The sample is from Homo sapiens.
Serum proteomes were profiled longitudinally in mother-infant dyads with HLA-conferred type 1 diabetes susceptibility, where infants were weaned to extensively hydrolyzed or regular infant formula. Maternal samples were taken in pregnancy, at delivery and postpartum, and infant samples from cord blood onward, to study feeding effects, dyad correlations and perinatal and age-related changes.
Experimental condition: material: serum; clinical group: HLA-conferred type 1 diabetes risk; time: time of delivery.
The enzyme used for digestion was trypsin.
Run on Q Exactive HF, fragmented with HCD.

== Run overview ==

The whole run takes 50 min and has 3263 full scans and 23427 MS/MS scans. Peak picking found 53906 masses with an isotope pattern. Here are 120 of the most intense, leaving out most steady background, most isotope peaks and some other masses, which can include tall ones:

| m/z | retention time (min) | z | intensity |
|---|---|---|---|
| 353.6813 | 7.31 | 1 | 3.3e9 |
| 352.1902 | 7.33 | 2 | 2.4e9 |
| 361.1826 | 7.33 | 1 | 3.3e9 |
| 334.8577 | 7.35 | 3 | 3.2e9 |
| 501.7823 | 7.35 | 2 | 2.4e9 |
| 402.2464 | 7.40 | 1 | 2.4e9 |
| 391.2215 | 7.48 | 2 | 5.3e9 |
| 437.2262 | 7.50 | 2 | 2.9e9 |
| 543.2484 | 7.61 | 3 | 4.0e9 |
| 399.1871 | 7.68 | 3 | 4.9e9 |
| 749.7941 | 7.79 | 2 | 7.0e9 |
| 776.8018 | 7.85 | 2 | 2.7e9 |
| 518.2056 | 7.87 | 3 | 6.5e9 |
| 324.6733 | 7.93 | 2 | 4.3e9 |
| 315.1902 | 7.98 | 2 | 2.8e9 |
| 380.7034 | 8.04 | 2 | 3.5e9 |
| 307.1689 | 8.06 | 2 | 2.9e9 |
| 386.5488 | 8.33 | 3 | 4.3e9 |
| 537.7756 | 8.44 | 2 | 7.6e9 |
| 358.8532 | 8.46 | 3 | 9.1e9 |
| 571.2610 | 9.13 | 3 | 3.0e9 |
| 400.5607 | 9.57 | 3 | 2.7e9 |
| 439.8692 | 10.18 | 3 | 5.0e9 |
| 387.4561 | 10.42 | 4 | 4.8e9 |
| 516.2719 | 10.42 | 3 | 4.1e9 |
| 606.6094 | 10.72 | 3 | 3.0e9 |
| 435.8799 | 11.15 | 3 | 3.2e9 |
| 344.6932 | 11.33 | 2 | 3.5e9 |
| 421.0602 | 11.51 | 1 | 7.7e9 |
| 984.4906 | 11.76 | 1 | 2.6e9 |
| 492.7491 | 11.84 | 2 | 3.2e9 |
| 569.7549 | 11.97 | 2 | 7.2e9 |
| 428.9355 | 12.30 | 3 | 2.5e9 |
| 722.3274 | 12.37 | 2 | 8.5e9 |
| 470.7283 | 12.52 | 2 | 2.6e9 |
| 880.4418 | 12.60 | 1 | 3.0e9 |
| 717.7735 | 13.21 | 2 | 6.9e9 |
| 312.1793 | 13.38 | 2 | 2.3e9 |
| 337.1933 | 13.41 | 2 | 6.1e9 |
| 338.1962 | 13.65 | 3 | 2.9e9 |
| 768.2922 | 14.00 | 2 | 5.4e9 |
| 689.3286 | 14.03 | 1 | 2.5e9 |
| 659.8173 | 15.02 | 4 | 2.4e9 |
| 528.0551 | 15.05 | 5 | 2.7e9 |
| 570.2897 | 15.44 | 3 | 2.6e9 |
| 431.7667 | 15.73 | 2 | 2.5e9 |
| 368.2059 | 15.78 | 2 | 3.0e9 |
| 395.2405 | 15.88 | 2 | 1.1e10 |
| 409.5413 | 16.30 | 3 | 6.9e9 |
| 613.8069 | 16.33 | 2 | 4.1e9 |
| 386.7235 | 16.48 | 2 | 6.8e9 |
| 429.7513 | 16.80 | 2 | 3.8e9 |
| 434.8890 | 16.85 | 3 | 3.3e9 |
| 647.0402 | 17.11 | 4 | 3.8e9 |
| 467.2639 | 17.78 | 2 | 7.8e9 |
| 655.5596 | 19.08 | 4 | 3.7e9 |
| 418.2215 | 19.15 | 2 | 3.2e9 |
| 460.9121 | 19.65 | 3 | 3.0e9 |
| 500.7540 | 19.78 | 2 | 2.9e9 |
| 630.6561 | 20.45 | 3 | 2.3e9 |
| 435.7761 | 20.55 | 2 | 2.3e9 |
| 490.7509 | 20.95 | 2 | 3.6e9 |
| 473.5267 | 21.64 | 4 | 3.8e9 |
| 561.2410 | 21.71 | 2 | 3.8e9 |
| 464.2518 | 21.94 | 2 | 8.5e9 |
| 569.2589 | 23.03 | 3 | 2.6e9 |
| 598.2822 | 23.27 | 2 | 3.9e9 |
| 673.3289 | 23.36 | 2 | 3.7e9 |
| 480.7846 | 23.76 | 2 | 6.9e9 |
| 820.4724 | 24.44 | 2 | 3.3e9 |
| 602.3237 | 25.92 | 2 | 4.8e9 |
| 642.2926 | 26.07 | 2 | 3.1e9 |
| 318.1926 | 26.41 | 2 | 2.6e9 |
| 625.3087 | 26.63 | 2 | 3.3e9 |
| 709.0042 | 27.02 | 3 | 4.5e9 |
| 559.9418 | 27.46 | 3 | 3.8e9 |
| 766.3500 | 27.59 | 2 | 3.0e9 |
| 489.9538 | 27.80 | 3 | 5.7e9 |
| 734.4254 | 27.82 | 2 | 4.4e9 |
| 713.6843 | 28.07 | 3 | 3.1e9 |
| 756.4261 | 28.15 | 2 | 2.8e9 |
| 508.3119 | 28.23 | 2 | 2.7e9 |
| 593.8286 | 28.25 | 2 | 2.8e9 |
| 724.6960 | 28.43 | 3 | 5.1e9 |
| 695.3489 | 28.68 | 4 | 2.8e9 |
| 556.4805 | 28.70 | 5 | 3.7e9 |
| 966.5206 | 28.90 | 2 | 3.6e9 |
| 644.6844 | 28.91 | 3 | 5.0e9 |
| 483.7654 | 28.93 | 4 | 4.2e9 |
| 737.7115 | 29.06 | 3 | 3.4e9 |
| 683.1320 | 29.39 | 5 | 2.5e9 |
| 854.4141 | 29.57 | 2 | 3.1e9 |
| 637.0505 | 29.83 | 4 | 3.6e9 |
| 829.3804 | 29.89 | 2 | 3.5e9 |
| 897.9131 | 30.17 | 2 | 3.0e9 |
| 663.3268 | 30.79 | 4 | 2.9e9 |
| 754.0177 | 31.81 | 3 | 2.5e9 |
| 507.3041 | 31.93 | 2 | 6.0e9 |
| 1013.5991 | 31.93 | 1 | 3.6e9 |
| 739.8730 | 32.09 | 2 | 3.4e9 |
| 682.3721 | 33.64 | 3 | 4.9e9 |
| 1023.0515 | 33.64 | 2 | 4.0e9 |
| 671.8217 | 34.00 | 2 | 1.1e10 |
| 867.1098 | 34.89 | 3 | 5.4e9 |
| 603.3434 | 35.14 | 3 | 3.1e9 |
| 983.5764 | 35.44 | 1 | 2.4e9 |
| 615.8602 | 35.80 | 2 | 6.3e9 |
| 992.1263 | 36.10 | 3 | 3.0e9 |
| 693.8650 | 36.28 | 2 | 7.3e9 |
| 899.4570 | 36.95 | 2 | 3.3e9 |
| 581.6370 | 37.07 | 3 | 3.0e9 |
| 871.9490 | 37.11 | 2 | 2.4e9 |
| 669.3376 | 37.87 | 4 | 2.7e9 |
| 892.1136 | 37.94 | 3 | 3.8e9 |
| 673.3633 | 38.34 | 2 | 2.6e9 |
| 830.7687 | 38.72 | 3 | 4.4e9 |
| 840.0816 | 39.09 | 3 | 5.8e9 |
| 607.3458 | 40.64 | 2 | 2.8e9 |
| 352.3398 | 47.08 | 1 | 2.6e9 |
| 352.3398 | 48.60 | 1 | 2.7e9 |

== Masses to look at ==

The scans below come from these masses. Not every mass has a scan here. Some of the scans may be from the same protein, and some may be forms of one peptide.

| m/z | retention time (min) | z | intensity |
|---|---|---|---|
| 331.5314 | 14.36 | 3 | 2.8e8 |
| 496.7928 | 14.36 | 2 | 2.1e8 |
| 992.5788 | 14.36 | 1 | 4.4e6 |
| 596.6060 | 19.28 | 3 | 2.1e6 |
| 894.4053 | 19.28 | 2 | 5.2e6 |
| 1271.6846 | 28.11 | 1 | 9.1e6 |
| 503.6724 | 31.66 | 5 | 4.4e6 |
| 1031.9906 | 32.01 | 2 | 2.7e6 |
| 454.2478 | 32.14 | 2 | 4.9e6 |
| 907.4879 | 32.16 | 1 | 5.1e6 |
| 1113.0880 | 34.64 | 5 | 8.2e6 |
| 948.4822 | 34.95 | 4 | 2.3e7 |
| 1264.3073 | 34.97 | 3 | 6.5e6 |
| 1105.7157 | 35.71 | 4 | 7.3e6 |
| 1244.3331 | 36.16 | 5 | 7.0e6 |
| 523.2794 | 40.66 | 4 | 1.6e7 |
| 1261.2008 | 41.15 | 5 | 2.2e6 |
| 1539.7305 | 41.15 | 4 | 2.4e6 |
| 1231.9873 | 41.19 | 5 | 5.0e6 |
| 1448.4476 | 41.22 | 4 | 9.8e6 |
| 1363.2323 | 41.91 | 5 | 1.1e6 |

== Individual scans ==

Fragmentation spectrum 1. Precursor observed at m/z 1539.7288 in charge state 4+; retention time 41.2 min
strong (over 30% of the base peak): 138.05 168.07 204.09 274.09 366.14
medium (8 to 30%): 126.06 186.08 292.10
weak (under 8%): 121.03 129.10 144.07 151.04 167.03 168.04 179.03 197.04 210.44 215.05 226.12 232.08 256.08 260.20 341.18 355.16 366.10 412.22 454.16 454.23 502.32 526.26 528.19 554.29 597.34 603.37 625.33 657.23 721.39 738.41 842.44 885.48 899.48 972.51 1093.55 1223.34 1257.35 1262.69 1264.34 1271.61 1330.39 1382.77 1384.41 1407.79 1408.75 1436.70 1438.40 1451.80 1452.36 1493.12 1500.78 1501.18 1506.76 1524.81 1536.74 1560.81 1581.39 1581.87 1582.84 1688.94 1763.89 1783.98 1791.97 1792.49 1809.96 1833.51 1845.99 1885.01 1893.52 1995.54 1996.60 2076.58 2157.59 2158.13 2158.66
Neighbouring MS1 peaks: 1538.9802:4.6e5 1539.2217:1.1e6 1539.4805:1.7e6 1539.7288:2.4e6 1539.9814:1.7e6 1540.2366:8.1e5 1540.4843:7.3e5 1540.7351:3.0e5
Candidate: APDKNVIFSPLSISTALAFLSLGAHNTTLTEILK, glycosylated (about 2571 Da of glycan, composition uncertain), taking the precursor as the M+2 isotope peak [90%]
From: Alpha-1-antichymotrypsin (SERPINA3, P01011)
Annotated peaks:
ion	m/z
ox HexNAc fragment	138.05
ox HexNAc	204.09
ox HexHexNAc	366.14
ox HexNAc-2H2O	168.07
ox NeuAc-H2O	274.09
ox HexNAc-H2O	186.08
ox NeuAc	292.10
ox HexHexNAcNeuAc	657.23
Y1(2+)	1893.52
b6	625.33
b7	738.41
b9	972.51
b8	885.48
ox HexNAc fragment	144.07
ox Hex2HexNAc	528.19
Y1(3+)	1262.69
b14-H2O	1451.80
b5	526.26
int. PDK	341.18
b4	412.22
Y2(3+)	1330.39
b13	1382.77
y4	502.32
y2	260.20
b7-NH3	721.39
int. PDKNV	554.29
y5	603.37
y1-H2O	129.10

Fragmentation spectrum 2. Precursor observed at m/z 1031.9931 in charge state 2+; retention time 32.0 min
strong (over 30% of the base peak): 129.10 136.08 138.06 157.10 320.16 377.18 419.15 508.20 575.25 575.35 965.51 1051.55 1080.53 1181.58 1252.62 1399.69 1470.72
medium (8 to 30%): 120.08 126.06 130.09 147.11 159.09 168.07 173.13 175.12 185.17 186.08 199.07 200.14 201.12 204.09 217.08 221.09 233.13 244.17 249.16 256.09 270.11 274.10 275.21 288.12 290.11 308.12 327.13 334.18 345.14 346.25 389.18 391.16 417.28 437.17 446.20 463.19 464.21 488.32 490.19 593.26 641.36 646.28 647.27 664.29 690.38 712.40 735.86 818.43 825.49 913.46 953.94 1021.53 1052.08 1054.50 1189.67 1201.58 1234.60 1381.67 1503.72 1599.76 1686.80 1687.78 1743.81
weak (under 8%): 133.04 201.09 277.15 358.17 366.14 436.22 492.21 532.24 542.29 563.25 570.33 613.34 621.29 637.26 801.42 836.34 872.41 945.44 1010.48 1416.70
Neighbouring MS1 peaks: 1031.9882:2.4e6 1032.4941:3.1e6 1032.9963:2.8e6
Candidate: (+43.01)-LYGSEAFATDFQDSAAAKK [90%]
From: Alpha-1-antichymotrypsin (SERPINA3, P01011)
Annotated peaks:
ion	m/z
imm Y	136.08
y12	1252.62
y13	1399.69
y11	1181.58
b3	377.18
a1	129.10
b2	320.16
y6	575.35
y9	965.51
y14	1470.72
y10	1080.53
b5-H2O	575.25
b1	157.10
int. GSEA	345.14
b6	664.29
imm F	120.08
b4-H2O	446.20
y4	417.28
y3	346.25
y1	147.11
y7	690.38
int. SEA	288.12
y2	275.21
b5	593.26
b4	464.21
int. YGSE	437.17
int. YGS	308.12
int. YGS-H2O	290.11
int. AK	200.14
y8	818.43
y18(2+)	953.94
int. SE-H2O	199.07
int. SE	217.08
int. YG	221.09
y15	1599.76
int. DFQ	391.16
y13-H2O	1381.67
y17	1743.81
int. SEA-H2O	270.11
y12-H2O	1234.60
y1-NH3	130.09
y5	488.32
b6-H2O	646.28
y16	1686.80
y14(2+)	735.86
a4	436.22
y17(2+)	872.41
int. EA	201.09
y18-NH3(2+)	945.44
int. TDFQ	492.21

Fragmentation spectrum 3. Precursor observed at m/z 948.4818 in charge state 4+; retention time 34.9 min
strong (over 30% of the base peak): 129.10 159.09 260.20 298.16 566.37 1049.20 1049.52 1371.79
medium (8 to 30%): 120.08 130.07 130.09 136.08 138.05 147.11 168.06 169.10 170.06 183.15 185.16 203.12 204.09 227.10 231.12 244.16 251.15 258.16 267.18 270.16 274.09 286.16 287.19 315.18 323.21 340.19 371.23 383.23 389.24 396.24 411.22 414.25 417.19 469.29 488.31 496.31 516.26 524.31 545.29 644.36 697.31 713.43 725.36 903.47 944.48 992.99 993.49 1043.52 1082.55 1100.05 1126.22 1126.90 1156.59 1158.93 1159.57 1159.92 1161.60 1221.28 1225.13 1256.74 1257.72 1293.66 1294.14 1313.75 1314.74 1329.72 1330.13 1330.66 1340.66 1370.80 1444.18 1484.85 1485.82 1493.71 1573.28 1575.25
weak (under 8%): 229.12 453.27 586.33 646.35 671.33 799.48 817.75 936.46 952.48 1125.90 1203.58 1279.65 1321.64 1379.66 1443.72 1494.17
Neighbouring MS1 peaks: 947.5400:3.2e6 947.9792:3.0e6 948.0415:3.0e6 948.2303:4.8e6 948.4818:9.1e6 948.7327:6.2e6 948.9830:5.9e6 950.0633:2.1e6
Candidate: KWVMVPMMSLHHLTIPYFRDEELSC(+57.02)TVVELK at M+2 [98%]
From: Alpha-1-antichymotrypsin (SERPINA3, P01011)
Annotated peaks:
ion	m/z
y1-H2O	129.10
y17(2+)	1049.52
imm W	159.09
y2	260.20
b2-NH3	298.16
y26(3+)	1049.20
y1	147.11
b3	414.25
b5	644.36
int. WVM	417.19
y18(2+)	1100.05
y16(2+) isotope	993.49
y19(2+)	1156.59
y26(2+)	1573.28
b2	315.18
y4	488.31
y20(2+)	1225.13
y1-NH3	130.09
y3-H2O	371.23
y16(2+)	992.99
int. WVMV	516.26
imm Y	136.08
y21(2+)	1293.66
a2	287.19
y3	389.24
b11	1340.66
b4	545.29
imm F	120.08
b3-H2O	396.24
int. PMMSLH	697.31
y28(3+)	1125.90

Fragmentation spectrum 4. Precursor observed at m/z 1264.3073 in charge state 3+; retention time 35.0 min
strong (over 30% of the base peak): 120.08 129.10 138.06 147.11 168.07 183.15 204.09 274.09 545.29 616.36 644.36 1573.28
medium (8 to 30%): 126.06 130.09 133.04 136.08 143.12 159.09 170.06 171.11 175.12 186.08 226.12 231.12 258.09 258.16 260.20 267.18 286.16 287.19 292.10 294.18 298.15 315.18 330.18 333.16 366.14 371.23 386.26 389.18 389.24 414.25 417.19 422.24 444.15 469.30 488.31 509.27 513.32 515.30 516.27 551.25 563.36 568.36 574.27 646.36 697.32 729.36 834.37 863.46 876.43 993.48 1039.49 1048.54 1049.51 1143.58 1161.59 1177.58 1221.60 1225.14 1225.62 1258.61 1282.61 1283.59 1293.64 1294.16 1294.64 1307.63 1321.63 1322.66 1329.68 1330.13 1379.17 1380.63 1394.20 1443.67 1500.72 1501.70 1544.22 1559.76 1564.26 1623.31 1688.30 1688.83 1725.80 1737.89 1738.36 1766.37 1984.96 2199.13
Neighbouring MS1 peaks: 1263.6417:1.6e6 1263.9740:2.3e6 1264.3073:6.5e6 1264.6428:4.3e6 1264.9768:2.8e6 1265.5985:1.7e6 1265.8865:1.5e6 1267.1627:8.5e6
Candidate: KWVMVPMMSLHHLTIPYFRDEELSC(+57.02)TVVELK at M+2 [90%]
From: Alpha-1-antichymotrypsin (SERPINA3, P01011)
Annotated peaks:
ion	m/z
y26(2+)	1573.28
b5	644.36
y1-H2O	129.10
a5	616.36
b4	545.29
imm F	120.08
y1	147.11
b3	414.25
y2	260.20
b2-NH3	298.15
imm Y	136.08
int. WVM	417.19
imm W	159.09
y16	1984.96
y1-NH3	130.09
int. PMMSLH	697.32
y4	488.31
int. VMV	330.18
y3	389.24
y17(2+)	1049.51
b11-H2O	1322.66
imm C(cam)	133.04
y3-H2O	371.23
y26-H2O(2+)	1564.26
y21(2+)	1293.64
b2	315.18
int. WVMV	516.27
a3	386.26
y29(2+)	1737.89
y20(2+)	1225.14
a2	287.19
y13-H2O	1559.76
y18	2199.13

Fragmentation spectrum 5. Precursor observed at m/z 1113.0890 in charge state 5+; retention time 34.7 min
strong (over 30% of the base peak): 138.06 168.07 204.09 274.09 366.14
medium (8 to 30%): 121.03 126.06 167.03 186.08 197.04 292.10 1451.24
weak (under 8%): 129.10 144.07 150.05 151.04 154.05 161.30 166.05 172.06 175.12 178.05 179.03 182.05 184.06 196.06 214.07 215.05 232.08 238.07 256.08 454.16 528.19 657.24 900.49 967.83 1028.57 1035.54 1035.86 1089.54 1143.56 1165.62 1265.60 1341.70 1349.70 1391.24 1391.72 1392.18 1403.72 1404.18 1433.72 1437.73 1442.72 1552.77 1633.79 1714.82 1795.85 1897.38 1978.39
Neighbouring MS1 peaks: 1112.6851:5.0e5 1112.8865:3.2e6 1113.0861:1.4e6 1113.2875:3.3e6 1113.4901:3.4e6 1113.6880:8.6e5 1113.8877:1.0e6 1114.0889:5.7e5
Candidate: no peptide assigned

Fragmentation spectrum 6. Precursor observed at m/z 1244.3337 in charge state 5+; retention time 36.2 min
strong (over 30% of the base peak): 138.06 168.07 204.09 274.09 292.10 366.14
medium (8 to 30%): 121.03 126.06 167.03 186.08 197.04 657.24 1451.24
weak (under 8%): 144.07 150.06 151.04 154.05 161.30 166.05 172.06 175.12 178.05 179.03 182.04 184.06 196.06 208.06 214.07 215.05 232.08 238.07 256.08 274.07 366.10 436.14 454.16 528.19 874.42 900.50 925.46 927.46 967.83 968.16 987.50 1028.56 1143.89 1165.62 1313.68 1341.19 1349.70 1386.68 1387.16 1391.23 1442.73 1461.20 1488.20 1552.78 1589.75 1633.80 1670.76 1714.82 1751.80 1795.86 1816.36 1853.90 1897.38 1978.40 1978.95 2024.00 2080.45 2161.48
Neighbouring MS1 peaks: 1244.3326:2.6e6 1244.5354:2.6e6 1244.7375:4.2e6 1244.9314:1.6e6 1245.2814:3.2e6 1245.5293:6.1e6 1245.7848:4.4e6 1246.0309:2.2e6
Candidate: none found

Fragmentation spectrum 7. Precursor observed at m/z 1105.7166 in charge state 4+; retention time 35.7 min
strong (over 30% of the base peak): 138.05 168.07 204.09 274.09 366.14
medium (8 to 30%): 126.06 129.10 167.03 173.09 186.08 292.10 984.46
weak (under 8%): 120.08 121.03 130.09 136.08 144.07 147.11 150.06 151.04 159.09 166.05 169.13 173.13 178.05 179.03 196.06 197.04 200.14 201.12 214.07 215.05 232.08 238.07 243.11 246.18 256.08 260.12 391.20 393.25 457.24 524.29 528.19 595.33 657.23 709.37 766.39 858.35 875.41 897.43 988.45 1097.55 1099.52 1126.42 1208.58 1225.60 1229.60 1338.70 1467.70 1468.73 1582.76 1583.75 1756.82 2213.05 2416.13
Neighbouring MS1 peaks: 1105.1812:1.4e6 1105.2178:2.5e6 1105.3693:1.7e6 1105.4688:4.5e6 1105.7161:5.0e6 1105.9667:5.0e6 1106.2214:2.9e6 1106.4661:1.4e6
Candidate: TLN(+2204.77)QSSDELQLSMGNAMFVK at M+2 [90%]
From: Alpha-1-antichymotrypsin (SERPINA3, P01011)
Annotated peaks:
ion	m/z
ox HexNAc	204.09
ox HexNAc fragment	138.05
ox HexHexNAc	366.14
ox HexNAc-2H2O	168.07
ox NeuAc-H2O	274.09
ox HexNAc-H2O	186.08
ox NeuAc	292.10
y1-H2O	129.10
y9	984.46
ox HexHexNAcNeuAc	657.23
y7	766.39
y10	1097.55
ox Hex2HexNAc	528.19
ox HexNAc fragment	144.07
imm F	120.08
y8	897.43
Y1	2416.13
y3	393.25
y11	1225.60
y1	147.11
y4	524.29
y11-NH3	1208.58
y12	1338.70
int. LS	201.12
y2	246.18
b4	457.24
y16	1756.82
int. LS-CO	173.13
b11	1229.60
y5	595.33
Y0	2213.05
y14	1582.76
b9	988.45
int. NQ	243.11
b8-NH3	858.35
y1-NH3	130.09
y6	709.37

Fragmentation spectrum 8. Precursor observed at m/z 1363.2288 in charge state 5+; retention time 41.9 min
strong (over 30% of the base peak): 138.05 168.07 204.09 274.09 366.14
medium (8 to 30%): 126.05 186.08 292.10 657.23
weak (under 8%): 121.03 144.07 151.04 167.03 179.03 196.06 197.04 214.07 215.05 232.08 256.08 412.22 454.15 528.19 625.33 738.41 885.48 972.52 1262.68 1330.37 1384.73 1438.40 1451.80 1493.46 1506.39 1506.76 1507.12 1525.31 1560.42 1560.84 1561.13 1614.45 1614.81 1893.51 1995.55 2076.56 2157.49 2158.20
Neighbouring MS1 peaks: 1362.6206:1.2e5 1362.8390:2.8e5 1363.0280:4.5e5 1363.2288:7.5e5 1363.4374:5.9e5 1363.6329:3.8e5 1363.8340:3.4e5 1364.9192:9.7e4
Candidate: unknown

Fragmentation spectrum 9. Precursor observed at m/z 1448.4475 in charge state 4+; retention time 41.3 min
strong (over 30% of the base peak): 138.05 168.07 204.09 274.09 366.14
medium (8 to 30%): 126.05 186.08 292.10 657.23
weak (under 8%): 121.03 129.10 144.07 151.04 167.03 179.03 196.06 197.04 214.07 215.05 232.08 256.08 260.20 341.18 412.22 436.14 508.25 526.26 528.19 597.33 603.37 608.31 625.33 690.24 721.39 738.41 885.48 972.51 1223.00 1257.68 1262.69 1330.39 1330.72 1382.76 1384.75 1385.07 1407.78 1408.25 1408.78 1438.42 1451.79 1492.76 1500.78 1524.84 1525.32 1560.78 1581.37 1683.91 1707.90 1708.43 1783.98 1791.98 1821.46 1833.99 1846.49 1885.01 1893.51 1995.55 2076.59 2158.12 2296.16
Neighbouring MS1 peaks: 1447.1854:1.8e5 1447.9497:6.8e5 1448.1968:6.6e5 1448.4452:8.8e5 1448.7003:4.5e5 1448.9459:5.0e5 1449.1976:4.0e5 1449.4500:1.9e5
Candidate: APDKNVIFSPLSISTALAFLSLGAHNTTLTEILK plus an N-glycan near 2206 Da; its composition is open, taking the precursor as the M+2 isotope peak [90%]
From: Alpha-1-antichymotrypsin (SERPINA3, P01011)
Annotated peaks:
ion	m/z
ox HexNAc	204.09
ox HexNAc fragment	138.05
ox HexHexNAc	366.14
ox HexNAc-2H2O	168.07
ox NeuAc-H2O	274.09
ox HexNAc-H2O	186.08
ox NeuAc	292.10
ox HexHexNAcNeuAc	657.23
b6	625.33
b7	738.41
b9	972.51
ox HexNAc fragment	144.07
Y1(3+)	1262.69
b8	885.48
Y2(3+) isotope	1330.72
ox Hex2HexNAc	528.19
b4	412.22
b14-H2O	1451.79
Y4(3+)	1438.42
b5	526.26
int. PDK	341.18
y5	603.37
b5-H2O	508.25
b13	1382.76
Y2(3+)	1330.39
Y0(2+)	1791.98
y1-H2O	129.10
b7-NH3	721.39
a6	597.33
y2	260.20
b6-NH3	608.31

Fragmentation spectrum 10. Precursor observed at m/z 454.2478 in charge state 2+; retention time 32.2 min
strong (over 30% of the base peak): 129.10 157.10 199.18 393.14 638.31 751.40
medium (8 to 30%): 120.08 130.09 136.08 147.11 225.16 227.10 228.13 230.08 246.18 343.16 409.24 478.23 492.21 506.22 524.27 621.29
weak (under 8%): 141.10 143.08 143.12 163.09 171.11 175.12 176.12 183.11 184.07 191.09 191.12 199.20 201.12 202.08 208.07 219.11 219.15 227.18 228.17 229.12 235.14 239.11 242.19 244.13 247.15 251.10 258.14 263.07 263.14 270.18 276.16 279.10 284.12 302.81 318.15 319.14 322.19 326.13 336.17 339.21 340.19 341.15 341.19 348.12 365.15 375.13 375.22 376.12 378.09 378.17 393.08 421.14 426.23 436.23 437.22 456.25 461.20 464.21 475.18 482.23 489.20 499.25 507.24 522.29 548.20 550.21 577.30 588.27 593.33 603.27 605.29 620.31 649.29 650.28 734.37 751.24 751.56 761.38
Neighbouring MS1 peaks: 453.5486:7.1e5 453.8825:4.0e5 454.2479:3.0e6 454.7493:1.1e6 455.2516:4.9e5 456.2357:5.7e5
Candidate: (+43.01)-LINDYVK [85%]
From: Alpha-1-antichymotrypsin (SERPINA3, P01011)
Annotated peaks:
ion	m/z
a1	129.10
y5	638.31
y6	751.40
int. NDY	393.14
b1	157.10
int. IND	343.16
y1	147.11
imm Y	136.08
y2	246.18
y3	409.24
int. ND	230.08
y1-NH3	130.09
y5-NH3	621.29
y4	524.27
int. NDYV	492.21
int. INDY	506.22
int. IN	228.13
int. DY	279.10
int. YV-CO	235.14
y2-H2O	228.17
int. DY-CO	251.10
int. ND-CO	202.08
int. YV	263.14
b2	270.18
y6-NH3	734.37
b6	761.38
b4-NH3	482.23
y5-H2O	620.31
b4	499.25
a2	242.19
int. DYV	378.17

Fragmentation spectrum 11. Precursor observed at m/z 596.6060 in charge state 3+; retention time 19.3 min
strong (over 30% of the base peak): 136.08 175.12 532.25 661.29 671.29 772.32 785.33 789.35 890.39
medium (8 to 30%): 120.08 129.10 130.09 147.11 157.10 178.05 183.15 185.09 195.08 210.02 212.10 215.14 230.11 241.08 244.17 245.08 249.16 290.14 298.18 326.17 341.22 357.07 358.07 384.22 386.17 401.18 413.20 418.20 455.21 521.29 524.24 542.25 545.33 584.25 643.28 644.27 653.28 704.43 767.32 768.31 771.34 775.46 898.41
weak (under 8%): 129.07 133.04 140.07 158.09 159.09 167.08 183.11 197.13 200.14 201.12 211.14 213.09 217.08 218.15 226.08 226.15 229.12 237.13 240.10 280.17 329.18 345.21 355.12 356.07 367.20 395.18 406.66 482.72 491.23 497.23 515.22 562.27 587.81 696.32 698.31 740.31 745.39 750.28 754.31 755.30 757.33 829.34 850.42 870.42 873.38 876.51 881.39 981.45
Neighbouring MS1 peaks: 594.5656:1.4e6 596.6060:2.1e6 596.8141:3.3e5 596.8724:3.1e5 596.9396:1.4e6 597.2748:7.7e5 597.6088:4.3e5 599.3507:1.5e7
Candidate: SPLDEENLTQENQDR [95%]
From: Alpha-1-antichymotrypsin (SERPINA3, P01011)
Annotated peaks:
ion	m/z
y6	789.35
y5	661.29
b7	785.33
y4	532.25
y1	175.12
y7	890.39
y6-NH3	772.32
b6	671.29
a2	157.10
b2	185.09
b4	413.20
int. PLD	326.17
b7-H2O	767.32
b8	898.41
b7-NH3	768.31
b5	542.25
int. TQ	230.11
y3	418.20
y6-H2O(2+)	386.17
y5-H2O	643.28
y6-H2O	771.34
int. TQ-H2O	212.10
int. PL-CO	183.15
y2	290.14
b3	298.18
b6-H2O	653.28
int. PLDE	455.21
int. DE	245.08
int. PLDEE	584.25
int. LT	215.14
y3-NH3	401.18
b5-H2O	524.24
int. PL	211.14
int. LD	229.12
y4-NH3	515.22
int. DE-CO	217.08
y7-NH3	873.38
a7	757.33
b3-H2O	280.17
int. LT-H2O	197.13
y1-NH3	158.09
b8-NH3	881.39
int. LD-CO	201.12
a8	870.42
b2-H2O	167.08
b9-H2O	981.45
int. NLT	329.18

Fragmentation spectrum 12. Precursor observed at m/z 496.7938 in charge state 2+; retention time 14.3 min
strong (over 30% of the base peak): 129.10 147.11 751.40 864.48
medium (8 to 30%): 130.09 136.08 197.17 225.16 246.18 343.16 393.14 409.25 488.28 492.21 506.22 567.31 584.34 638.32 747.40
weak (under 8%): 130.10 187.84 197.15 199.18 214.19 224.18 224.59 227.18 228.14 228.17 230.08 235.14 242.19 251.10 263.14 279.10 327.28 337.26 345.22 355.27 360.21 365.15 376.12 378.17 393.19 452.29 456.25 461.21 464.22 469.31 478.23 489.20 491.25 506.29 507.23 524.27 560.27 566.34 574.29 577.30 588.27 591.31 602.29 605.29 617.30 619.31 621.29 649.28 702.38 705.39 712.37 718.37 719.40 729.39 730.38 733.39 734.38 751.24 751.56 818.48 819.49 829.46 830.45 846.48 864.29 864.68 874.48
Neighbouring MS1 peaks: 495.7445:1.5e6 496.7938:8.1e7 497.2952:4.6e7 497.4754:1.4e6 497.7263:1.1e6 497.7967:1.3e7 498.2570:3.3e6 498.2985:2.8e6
Against scan 10, this peptide measures about 85.09 Da heavier. The peaks in common include that scan's y1, y2, y3, y4, y5 and y6. Moved by the same mass: scan 10's b1 to 242.19 (b2 here), b2 to 355.27 (b3 here), b4 to 584.34 (b5 here), b6 to 846.48 (b7 here).
Candidate: KLINDYVK [99%]
From: Alpha-1-antichymotrypsin (SERPINA3, P01011)
Annotated peaks:
ion	m/z
y1-H2O	129.10
y6	751.40
y7	864.48
y1	147.11
y1-NH3	130.09
imm Y	136.08
y5	638.32
int. NDY	393.14
y3	409.25
y2	246.18
b5	584.34
int. INDY	506.22
int. IND	343.16
b6	747.40
int. NDYV	492.21
prec-NH3(2+)	488.28
b5-NH3	567.31
b2-NH3	225.16
b2-H2O	224.18
int. LIND	456.25
b2	242.19
y4	524.27
b7	846.48
b6-NH3	730.38
b3-H2O	337.26
b3	355.27
int. LI-CO	199.18
int. LI	227.18
int. ND	230.08
int. IN	228.14
int. YV-CO	235.14
a2	214.19
a7	818.48
int. DY	279.10
b4-NH3	452.29
int. YV	263.14
int. DYV	378.17
y5-NH3	621.29
y6-H2O	733.39
y2-H2O	228.17
b6-H2O	729.39
b5-H2O	566.34
b4	469.31
int. DY-CO	251.10
a3	327.28

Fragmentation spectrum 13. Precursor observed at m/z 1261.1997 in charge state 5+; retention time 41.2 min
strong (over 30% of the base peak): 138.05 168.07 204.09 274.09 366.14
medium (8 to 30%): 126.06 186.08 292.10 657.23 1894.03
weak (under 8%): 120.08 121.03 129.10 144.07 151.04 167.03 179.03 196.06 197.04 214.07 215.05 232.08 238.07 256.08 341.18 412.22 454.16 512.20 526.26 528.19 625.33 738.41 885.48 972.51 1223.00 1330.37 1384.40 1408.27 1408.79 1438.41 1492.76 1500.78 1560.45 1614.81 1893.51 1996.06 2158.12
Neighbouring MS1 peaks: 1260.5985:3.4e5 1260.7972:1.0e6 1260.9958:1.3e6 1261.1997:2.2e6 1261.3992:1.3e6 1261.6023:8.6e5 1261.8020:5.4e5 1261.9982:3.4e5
Candidate: no peptide assigned

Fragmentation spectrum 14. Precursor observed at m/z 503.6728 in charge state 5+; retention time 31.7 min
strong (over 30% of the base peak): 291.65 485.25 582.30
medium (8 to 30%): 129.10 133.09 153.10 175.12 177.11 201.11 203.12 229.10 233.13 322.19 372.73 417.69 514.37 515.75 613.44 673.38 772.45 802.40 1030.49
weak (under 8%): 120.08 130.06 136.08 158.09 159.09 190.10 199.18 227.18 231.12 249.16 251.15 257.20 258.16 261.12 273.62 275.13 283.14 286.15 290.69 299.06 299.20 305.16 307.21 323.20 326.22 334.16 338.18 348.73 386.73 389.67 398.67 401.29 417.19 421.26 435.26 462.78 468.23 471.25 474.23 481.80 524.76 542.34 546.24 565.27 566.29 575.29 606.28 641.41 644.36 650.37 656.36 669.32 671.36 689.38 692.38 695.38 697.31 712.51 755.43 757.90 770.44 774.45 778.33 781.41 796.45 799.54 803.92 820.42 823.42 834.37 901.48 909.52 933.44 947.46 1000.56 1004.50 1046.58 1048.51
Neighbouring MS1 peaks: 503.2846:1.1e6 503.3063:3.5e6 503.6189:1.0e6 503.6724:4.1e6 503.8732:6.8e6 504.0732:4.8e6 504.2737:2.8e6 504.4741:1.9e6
Candidate: KKWVMVPMMSLHHLTIPYFR [99%]
From: Alpha-1-antichymotrypsin (SERPINA3, P01011)
Annotated peaks:
ion	m/z
y4	582.30
y4(2+)	291.65
y3	485.25
y2	322.19
b6	772.45
y1	175.12
int. PM-CO	201.11
b5	673.38
int. PY-CO	233.13
int. PM	229.10
b2(2+)	129.10
int. VM-CO	203.12
imm Y	136.08
int. PMMSLH	697.31
y4-NH3	565.27
int. PY	261.12
y2-NH3	305.16
y7	909.52
b4	542.34
b2	257.20
imm F	120.08
int. WV	286.15
y8	1046.58
y12(2+)	757.90
b15-H2O(2+)	901.48
int. HH	275.13
int. WVM	417.19
b6(2+)	386.73
int. VM	231.12
y4-NH3(2+)	283.14
y13(2+)	823.42
y5	695.38
int. LH	251.15
b6(3+)	258.16
y3-NH3	468.23
b7(2+)	435.26
b8	1000.56
b9(2+)	566.29
imm W	159.09
y1-NH3	158.09
y11(2+)	692.38
int. SLH	338.18
b5-NH3	656.36
b6-NH3	755.43

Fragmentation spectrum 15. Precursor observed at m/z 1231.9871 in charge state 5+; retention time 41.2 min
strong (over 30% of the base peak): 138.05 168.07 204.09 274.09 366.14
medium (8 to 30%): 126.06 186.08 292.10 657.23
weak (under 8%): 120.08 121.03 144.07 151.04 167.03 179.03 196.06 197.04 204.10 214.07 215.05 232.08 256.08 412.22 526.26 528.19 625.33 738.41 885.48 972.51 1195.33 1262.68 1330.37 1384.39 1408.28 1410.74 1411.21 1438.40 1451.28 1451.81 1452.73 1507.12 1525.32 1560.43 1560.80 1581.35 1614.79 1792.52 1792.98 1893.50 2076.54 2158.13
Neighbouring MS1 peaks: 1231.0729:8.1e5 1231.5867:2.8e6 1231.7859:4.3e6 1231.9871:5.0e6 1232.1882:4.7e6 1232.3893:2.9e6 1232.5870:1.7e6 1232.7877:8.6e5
Candidate: not identified

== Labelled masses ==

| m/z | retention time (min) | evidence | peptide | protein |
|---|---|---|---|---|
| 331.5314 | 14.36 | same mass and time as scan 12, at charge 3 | KLINDYVK | SERPINA3 |
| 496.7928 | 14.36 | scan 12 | KLINDYVK | SERPINA3 |
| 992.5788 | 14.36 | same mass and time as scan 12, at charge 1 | KLINDYVK | SERPINA3 |
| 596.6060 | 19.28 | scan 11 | SPLDEENLTQENQDR | SERPINA3 |
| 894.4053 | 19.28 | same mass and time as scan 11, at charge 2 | SPLDEENLTQENQDR | SERPINA3 |
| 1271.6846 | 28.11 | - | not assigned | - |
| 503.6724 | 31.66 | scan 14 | KKWVMVPMMSLHHLTIPYFR | SERPINA3 |
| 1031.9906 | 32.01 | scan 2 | (+43.01)-LYGSEAFATDFQDSAAAKK | SERPINA3 |
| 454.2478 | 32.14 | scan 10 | (+43.01)-LINDYVK | SERPINA3 |
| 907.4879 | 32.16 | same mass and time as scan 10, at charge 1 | (+43.01)-LINDYVK | SERPINA3 |
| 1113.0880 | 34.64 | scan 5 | not assigned | - |
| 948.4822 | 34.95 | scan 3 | KWVMVPMMSLHHLTIPYFRDEELSC(+57.02)TVVELK at M+2 | SERPINA3 |
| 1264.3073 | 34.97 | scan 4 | KWVMVPMMSLHHLTIPYFRDEELSC(+57.02)TVVELK at M+2 | SERPINA3 |
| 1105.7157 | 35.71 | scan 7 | TLN(+2204.77)QSSDELQLSMGNAMFVK at M+2 | SERPINA3 |
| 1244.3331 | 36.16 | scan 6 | not assigned | - |
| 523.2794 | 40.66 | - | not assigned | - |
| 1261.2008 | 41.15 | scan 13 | not assigned | - |
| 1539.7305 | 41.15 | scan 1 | APDKNVIFSPLSISTALAFLSLGAHNTTLTEILK plus an N-glycan near 2571 Da; its composition is open, taking the precursor as the M+2 isotope peak | SERPINA3 |
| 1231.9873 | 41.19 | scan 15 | not assigned | - |
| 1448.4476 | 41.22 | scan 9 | APDKNVIFSPLSISTALAFLSLGAHNTTLTEILK, glycosylated (about 2206 Da of glycan, composition uncertain), taking the precursor as the M+2 isotope peak | SERPINA3 |
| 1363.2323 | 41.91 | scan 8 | not assigned | - |

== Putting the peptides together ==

- Scans 1, 2, 3, 4, 7, 9, 10, 11, 12 and 14: 8 peptides of Alpha-1-antichymotrypsin (SERPINA3, P01011). These scans cover residues 27-41, 68-101, 125-144, 160-185 and 236-267 of its 423 residues.